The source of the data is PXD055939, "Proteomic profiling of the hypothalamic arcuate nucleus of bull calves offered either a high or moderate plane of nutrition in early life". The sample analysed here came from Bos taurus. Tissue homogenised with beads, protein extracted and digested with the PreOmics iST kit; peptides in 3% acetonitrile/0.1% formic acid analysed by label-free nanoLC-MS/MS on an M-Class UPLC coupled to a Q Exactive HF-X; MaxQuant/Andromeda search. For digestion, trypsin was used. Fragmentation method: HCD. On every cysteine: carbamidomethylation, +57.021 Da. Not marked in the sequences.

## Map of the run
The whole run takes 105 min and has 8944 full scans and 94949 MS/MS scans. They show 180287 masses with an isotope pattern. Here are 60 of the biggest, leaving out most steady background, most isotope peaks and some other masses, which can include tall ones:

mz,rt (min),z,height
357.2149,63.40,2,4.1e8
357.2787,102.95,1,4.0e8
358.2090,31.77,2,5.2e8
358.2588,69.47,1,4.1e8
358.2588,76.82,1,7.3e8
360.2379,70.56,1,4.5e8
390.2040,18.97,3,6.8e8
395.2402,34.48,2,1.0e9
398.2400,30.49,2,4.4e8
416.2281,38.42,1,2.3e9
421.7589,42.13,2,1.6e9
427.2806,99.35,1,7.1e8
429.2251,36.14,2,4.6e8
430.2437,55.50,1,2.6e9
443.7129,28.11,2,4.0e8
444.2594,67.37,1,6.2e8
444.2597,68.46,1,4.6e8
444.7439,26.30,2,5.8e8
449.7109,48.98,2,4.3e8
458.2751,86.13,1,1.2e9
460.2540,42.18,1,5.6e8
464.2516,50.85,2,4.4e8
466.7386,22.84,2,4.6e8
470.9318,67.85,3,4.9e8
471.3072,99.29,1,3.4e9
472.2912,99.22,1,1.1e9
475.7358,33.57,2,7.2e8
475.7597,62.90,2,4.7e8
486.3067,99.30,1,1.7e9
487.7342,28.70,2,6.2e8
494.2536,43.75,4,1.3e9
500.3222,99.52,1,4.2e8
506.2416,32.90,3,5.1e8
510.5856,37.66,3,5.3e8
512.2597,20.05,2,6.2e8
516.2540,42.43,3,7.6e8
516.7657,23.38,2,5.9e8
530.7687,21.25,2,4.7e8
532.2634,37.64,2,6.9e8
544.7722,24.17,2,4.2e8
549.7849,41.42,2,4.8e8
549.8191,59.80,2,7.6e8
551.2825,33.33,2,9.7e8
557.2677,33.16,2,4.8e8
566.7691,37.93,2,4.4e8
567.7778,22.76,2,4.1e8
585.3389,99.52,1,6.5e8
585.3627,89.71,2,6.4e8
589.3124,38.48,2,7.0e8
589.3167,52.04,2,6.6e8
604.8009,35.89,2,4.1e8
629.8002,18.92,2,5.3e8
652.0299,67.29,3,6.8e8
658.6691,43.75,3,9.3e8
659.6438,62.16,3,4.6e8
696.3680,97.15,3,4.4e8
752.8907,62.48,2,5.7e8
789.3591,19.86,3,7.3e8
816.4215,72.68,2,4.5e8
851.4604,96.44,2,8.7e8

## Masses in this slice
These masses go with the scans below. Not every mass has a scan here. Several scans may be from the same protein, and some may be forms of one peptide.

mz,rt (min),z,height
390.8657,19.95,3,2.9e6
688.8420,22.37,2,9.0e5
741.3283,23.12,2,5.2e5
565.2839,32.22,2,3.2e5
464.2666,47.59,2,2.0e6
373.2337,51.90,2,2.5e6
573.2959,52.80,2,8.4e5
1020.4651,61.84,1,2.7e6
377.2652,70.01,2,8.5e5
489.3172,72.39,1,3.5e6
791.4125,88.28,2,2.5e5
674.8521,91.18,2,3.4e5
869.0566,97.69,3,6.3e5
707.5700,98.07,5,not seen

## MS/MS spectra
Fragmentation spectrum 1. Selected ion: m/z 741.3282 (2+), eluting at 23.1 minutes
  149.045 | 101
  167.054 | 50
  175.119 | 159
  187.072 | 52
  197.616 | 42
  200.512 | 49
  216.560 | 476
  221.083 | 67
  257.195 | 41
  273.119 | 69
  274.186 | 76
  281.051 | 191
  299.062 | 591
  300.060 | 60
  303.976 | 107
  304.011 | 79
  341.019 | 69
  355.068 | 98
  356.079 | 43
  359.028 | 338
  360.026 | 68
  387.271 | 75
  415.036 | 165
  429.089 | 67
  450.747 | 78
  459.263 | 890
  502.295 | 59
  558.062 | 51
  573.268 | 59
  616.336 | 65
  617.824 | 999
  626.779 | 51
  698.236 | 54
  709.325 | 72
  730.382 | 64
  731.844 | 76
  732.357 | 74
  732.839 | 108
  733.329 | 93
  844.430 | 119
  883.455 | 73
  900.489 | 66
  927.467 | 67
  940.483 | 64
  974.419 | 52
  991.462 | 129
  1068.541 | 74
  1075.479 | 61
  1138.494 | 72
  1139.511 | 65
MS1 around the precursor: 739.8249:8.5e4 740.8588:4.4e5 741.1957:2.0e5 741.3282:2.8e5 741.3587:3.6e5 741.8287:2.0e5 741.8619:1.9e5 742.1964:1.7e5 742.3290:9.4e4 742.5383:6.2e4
Candidate peptides:
  ASNAM(ox)M(ox)NNNDLVR (90%)
Source protein: Tropomodulin-1 (TMOD1, A0JNC0)
Fragment ions:
y1	175.119
b3	273.119
y2	274.186
y3	387.271
y4	502.295
y5	616.336
precursor-CH4SO++	709.325
y6	730.382
y7	844.430
y8-CH4SO	927.467
y8	991.462
y9	1138.494

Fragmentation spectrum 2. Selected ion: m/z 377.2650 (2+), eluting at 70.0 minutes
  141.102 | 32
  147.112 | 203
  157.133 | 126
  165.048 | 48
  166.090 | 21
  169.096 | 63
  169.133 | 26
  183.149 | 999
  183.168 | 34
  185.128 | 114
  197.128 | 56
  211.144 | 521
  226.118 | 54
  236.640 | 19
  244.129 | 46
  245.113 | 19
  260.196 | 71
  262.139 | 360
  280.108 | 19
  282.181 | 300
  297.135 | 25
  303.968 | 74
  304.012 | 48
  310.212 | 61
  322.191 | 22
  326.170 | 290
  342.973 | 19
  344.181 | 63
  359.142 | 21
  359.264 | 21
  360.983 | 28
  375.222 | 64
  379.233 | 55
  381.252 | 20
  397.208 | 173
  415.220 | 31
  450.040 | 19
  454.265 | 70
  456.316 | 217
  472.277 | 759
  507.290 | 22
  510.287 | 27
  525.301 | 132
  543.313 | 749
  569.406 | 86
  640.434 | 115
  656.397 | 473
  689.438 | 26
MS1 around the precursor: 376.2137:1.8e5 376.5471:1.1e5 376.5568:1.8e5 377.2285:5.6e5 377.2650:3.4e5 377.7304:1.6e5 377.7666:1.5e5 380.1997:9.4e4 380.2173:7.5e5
Candidate peptides:
  IAIPVLK (80%)
  IALPVIK (10%)
Mass alone cannot separate the I and L versions.
Source protein: Cytoplasmic dynein 2 heavy chain 1 (DYNC2H1, A0AAA9TWT4)
Fragment ions under the best match:
y1	147.112
a2	157.133
b2	185.128
y2	260.196
y3	359.264
y4	456.316
y5	569.406
y6	640.434

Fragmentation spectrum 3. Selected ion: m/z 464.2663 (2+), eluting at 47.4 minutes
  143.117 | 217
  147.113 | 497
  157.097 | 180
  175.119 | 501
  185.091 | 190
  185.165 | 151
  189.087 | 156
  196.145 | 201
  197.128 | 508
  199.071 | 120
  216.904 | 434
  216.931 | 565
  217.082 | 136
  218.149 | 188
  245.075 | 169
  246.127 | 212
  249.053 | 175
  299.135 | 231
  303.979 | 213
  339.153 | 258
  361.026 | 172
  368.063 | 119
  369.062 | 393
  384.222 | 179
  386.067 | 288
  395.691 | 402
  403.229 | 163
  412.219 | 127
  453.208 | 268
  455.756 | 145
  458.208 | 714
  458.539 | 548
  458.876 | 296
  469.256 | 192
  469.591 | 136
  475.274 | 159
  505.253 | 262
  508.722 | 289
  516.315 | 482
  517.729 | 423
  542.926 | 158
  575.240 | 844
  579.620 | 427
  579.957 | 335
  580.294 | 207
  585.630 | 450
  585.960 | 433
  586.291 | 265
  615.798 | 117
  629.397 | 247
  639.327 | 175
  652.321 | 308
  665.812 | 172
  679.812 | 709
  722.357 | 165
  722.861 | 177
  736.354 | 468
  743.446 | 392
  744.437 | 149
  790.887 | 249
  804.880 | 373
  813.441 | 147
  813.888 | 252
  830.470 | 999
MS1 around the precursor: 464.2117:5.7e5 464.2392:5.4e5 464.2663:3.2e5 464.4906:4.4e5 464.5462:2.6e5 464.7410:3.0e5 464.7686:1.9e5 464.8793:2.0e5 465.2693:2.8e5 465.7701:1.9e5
Candidate peptides:
  PSNILLDR (99%)
Source protein: Dual specificity mitogen-activated protein kinase kinase 4 (MAP2K4, A0AAA9T950)
Fragment ions:
a2	157.097
y1	175.119
b2	185.091
b3	299.135
a4	384.222
y3	403.229
b4	412.219
precursor-NH3++	455.756
y4	516.315
y5	629.397
y6	743.446
y7-NH3	813.441
y7	830.470

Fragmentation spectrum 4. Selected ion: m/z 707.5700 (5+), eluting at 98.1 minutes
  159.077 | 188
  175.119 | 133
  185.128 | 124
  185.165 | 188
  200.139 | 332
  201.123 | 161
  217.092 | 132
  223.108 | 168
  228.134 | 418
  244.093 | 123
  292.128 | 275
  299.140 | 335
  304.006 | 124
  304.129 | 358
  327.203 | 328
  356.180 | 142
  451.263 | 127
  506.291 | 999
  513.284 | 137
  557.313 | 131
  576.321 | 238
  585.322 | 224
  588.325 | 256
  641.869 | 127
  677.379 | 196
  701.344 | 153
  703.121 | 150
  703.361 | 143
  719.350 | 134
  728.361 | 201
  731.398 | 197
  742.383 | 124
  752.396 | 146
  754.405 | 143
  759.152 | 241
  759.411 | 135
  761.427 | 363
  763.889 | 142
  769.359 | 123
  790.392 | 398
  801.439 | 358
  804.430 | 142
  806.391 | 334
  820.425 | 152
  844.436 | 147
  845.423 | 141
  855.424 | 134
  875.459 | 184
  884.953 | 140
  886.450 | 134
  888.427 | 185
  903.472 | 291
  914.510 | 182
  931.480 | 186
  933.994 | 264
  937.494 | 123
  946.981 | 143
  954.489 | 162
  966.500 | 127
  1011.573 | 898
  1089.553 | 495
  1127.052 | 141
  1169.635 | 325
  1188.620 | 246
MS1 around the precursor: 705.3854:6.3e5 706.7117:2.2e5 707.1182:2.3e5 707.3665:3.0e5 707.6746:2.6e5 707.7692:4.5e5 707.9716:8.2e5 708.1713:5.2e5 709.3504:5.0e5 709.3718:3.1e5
Candidate peptides:
  ASYYQLALEQLHSHPEALEALGTPLNVHYLR (90%)
Source protein: Cytochrome c oxidase assembly factor 1 (COA1, A0AAA9SDW3)
Fragment ions:
b2	159.077
y1	175.119
b3-H2O	304.129
int(LNV)	327.203
y3	451.263
y8++	506.291
int(VHYL)	513.284
y10-H2O++	576.321
y10++	585.322
y4	588.325
y11++	641.869
y12++	677.379
y6	801.439
y23+++	875.459
y7	914.510
y8	1011.573
y10	1169.635

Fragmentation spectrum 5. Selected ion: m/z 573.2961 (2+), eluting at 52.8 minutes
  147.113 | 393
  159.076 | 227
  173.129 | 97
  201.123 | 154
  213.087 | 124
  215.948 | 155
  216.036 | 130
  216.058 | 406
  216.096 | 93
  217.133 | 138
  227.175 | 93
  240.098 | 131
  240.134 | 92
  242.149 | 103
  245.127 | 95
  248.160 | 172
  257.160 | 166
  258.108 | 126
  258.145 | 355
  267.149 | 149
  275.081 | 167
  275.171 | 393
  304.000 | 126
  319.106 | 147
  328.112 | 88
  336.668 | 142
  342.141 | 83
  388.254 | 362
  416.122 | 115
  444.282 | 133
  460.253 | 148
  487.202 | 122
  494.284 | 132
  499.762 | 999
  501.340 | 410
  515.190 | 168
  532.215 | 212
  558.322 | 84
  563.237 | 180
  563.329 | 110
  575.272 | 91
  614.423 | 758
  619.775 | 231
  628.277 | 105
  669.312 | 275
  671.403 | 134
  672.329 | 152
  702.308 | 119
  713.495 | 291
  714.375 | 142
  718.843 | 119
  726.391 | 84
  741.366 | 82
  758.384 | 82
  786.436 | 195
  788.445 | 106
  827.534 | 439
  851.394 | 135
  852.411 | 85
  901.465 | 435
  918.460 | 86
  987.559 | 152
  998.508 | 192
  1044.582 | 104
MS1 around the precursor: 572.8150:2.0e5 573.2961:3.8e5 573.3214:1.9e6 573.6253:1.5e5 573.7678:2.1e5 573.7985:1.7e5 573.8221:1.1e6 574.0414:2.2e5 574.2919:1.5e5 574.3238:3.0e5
Candidate peptides:
  FPDDINPVTK (99%)
Source protein: Succinate dehydrogenase assembly factor 4, mitochondrial (SDHAF4, A0ABI0NRD0)
Fragment ions:
y1	147.113
a2	217.133
b2	245.127
y2	248.160
int(PDD)	328.112
b3-H2O	342.141
y4	444.282
y9++	499.762
y5	558.322
y6	671.403
b6	702.308
y7	786.436
y8	901.465
y9	998.508

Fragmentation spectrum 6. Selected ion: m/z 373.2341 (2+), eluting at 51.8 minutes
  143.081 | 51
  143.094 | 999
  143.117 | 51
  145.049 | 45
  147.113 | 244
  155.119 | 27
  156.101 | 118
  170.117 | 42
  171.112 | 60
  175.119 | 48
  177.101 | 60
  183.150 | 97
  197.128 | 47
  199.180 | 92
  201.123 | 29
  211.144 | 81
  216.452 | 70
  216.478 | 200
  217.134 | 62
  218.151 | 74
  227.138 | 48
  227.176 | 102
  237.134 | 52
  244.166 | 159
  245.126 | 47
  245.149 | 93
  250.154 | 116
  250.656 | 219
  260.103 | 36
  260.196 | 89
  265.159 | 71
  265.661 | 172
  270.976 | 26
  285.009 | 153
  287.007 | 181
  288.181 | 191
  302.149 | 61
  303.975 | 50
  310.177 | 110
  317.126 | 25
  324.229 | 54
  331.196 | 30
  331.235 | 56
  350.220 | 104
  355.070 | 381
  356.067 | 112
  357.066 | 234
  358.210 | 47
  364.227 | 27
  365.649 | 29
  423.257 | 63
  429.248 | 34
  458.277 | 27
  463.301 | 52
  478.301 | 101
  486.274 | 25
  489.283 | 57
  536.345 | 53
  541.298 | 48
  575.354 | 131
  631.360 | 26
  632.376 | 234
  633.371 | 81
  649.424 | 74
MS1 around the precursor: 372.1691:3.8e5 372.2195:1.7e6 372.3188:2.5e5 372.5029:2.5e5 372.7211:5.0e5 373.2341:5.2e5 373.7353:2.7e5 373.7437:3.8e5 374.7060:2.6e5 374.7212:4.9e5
Candidate peptides:
  LGPFIAK (98%)
Source protein: Ferrochelatase, mitochondrial (FECH, P22600)
Fragment ions:
a2	143.117
y1	147.113
b2	171.112
y2-NH3	201.123
y2	218.151
b3-H2O	250.154
y5++	288.181
y3	331.235
precursor-H2O++	364.227
y4	478.301
y5	575.354
y6	632.376

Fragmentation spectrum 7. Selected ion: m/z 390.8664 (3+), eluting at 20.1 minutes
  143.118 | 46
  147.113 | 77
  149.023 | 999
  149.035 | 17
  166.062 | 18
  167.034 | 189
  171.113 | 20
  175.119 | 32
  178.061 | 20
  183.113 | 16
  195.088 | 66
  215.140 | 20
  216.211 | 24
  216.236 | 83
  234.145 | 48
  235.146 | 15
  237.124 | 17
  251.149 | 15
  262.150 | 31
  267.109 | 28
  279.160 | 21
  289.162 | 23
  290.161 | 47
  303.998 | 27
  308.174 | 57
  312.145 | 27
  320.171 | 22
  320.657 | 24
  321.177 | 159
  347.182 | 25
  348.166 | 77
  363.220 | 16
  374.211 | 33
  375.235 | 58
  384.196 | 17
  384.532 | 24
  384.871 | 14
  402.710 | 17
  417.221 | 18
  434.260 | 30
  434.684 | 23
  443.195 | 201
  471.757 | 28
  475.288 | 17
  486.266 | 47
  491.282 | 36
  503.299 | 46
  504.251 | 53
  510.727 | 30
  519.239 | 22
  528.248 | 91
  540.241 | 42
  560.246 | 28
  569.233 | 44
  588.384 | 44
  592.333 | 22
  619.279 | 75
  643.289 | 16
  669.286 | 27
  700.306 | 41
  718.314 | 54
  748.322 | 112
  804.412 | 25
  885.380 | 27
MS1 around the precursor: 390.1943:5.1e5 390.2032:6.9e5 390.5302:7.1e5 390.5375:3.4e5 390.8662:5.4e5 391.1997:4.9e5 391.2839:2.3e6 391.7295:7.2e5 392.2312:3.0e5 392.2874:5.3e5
Candidate peptides:
  STHENVQLSR (90%)
Source protein: Membrane bound O-acyltransferase domain containing 2 (MBOAT2, A0AAA9TVQ6)
Fragment ions:
y1	175.119
y2	262.150
y3	375.235
y4-NH3	486.266
y4	503.299
b5	569.233
Likely interfering peptide: LGIHEDSQNR [z=3] - b2 171.113, y2 289.162, y3 417.221, y4 504.251, y5 619.279, y6 748.322, y7 885.380

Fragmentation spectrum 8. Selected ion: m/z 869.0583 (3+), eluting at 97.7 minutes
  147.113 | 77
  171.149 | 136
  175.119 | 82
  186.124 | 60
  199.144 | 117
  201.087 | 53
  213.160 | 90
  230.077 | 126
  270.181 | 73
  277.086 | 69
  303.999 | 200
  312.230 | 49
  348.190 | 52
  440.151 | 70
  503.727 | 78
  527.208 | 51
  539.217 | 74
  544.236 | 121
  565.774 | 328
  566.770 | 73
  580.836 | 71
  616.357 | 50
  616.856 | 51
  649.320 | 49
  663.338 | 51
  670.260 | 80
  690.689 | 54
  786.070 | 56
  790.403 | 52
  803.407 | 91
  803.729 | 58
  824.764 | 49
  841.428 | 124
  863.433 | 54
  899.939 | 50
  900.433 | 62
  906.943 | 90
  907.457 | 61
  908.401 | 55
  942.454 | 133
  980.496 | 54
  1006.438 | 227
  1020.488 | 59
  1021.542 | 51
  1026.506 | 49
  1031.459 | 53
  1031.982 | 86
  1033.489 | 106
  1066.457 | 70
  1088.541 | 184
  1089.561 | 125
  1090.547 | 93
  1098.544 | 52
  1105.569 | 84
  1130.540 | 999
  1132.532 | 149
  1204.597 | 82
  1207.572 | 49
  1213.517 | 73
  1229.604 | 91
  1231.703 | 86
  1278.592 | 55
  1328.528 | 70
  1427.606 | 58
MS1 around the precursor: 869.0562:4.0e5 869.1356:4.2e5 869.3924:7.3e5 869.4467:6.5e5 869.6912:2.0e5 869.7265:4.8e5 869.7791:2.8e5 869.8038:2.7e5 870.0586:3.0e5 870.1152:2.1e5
Candidate peptides:
  DNSNLYM(ox)VMEYVPGGEMFSHLR (45%)
  DNSNLYMVM(ox)EYVPGGEMFSHLR (40%)
The fragments leave the site open.
Source protein: cAMP-dependent protein kinase catalytic subunit beta (PRKACB, P05131) (or a close relative)
Fragment ions under the best match:
y1	175.119
b2	230.077
b5-NH3	527.208
b5	544.236
y10++	565.774
y6	790.403
y17++	1031.459
y9	1033.489
y10	1130.540
y11	1229.604

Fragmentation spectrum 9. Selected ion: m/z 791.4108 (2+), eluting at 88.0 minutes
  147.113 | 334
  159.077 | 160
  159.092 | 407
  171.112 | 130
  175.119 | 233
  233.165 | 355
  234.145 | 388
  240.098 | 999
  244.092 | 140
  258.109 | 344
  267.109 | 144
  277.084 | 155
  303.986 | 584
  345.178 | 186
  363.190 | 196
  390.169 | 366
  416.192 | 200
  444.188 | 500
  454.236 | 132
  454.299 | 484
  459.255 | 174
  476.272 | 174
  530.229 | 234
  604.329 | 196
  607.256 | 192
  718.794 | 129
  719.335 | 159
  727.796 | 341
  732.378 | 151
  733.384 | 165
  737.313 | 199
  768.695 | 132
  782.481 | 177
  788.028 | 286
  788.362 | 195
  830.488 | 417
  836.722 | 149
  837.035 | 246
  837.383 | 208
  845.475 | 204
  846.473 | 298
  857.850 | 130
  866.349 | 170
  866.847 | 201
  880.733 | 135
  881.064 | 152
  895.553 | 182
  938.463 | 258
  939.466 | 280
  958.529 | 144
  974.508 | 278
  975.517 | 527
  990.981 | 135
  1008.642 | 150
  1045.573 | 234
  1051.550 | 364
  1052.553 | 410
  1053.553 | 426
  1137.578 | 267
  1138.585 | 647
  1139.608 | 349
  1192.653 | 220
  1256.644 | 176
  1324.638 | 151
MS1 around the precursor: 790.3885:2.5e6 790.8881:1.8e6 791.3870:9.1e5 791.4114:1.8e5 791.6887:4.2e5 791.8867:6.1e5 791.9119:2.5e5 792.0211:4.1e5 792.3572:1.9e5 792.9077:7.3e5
Candidate peptides:
  M(ox)ELFSQPFIQAVR (90%)
Source protein: Cancer-related nucleoside-triphosphatase homolog (NTPCR, Q1LZ78)
Fragment ions:
y1	175.119
b2	277.084
b3	390.169
y7	830.488
y8	958.529
y9	1045.573
y10	1192.653

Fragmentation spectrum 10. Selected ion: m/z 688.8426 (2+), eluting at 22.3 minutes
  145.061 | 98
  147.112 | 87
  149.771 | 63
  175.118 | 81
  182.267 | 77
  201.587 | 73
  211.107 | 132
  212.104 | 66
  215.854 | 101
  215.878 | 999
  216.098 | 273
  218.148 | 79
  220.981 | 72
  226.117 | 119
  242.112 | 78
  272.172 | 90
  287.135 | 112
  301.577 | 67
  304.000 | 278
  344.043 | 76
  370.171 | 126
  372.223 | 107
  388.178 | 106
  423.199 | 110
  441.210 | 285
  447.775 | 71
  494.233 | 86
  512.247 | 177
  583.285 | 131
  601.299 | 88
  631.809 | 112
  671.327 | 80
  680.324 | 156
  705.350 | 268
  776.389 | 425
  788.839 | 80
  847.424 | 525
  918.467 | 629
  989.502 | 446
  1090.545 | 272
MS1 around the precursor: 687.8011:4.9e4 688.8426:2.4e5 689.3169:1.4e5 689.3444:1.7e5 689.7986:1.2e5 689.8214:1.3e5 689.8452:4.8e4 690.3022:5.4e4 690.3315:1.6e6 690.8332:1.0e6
Candidate peptides:
  SGAATAAAATETAQR (99%)
Source protein: Ferrochelatase, mitochondrial (FECH, P22600)
Fragment ions:
b2	145.061
y1	175.118
b3	216.098
b4	287.135
b5-H2O	370.171
b5	388.178
b6-H2O	441.210
b7-H2O	512.247
b8-H2O	583.285
b8	601.299
precursor-NH3++	680.324
y6	705.350
y7	776.389
y8	847.424
y9	918.467
y10	989.502
y11	1090.545

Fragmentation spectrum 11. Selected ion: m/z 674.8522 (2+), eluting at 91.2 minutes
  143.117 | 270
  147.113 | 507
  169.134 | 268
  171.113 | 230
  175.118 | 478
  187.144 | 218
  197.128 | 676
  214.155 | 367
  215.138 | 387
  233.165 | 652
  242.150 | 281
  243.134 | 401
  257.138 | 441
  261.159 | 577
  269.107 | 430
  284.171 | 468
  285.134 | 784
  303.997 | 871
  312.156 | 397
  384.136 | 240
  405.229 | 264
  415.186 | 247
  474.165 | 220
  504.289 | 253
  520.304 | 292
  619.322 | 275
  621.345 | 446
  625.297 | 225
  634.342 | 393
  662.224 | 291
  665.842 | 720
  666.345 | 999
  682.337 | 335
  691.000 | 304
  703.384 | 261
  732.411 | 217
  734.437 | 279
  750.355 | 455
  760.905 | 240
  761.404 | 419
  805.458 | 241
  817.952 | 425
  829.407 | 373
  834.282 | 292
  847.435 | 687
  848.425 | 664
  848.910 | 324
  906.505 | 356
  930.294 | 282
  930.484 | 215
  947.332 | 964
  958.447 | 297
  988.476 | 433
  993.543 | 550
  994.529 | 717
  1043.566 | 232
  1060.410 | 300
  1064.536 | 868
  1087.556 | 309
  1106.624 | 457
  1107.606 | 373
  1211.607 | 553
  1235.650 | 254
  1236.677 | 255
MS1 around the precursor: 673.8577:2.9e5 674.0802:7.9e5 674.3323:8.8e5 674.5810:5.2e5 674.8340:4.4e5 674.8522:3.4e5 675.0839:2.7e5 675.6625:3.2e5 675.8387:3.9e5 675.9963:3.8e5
Candidate peptides:
  QLLM(ox)DLDVVMR (99%)
Source protein: Dual specificity mitogen-activated protein kinase kinase 4 (MAP2K4, A0AAA9T950)
Fragment ions:
y1	175.118
a2	214.155
b2	242.150
y3	405.229
y4	504.289
y5	619.322
precursor-H2O++	665.842
precursor-NH3++	666.345
y6	732.411
y7	847.435
Likely interfering peptide: MHDYDGNNLLDGLELSTAITHVHK [z=4] - y1 147.113, b2 269.107, y2 284.171, b3 384.136, y5 621.345, b5 662.224, b8 947.332, y9 993.543, b9 1060.410

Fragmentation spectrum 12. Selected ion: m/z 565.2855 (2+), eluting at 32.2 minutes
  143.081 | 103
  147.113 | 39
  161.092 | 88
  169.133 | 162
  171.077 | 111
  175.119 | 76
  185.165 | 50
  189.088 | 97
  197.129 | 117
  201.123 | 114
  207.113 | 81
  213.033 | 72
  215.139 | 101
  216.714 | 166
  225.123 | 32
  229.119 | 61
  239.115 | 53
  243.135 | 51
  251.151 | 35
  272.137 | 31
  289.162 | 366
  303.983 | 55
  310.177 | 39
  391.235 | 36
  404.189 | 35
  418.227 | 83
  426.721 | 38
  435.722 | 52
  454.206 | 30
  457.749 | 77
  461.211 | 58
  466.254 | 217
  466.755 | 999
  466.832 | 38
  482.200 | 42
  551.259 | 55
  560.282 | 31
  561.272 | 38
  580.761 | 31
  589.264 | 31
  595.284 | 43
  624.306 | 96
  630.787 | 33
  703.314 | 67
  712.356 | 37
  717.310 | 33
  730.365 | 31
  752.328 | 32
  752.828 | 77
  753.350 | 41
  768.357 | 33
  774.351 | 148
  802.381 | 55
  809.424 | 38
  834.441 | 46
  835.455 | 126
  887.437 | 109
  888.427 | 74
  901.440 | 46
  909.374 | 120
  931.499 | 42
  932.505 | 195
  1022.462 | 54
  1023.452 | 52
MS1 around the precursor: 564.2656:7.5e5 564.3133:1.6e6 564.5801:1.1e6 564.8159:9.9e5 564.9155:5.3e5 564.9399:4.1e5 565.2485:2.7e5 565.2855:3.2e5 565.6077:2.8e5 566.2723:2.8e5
Candidate peptides:
  DIVNQVGDNR (99%)
Source protein: Cytoplasmic dynein 2 heavy chain 1 (DYNC2H1, A0AAA9TWT4)
Fragment ions:
y1	175.119
a2	201.123
b2	229.119
y2-NH3	272.137
y2	289.162
b3-H2O	310.177
y3	404.189
y4	461.211
y5	560.282
y7	802.381

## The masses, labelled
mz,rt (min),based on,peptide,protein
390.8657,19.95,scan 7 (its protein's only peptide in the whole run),STHENVQLSR,MBOAT2 (rests on one peptide)
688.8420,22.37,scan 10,SGAATAAAATETAQR,FECH
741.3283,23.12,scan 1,ASNAM(ox)M(ox)NNNDLVR,TMOD1
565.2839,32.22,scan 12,DIVNQVGDNR,DYNC2H1
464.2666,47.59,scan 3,PSNILLDR,MAP2K4
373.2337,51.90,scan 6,LGPFIAK,FECH
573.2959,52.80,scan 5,FPDDINPVTK,SDHAF4
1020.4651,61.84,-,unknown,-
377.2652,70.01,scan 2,IAIPVLK (I or L uncertain),DYNC2H1
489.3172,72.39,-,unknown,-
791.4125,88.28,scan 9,M(ox)ELFSQPFIQAVR,NTPCR
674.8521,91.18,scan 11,QLLM(ox)DLDVVMR,MAP2K4
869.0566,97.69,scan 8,DNSNLYM(ox)VMEYVPGGEMFSHLR (site uncertain),PRKACB (or a close relative)
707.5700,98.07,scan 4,ASYYQLALEQLHSHPEALEALGTPLNVHYLR,COA1

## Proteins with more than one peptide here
- Scans 2 and 12: 2 peptides of Cytoplasmic dynein 2 heavy chain 1 (DYNC2H1, A0AAA9TWT4). These scans cover residues 1192-1198 and 1297-1306 of its 4314 residues.
- Scans 3 and 11: 2 peptides of Dual specificity mitogen-activated protein kinase kinase 4 (MAP2K4, A0AAA9T950). These scans cover residues 267-277 and 355-362 of its 522 residues.
- Scans 6 and 10: 2 peptides of Ferrochelatase, mitochondrial (FECH, P22600). These scans cover residues 31-45 and 100-106 of its 416 residues.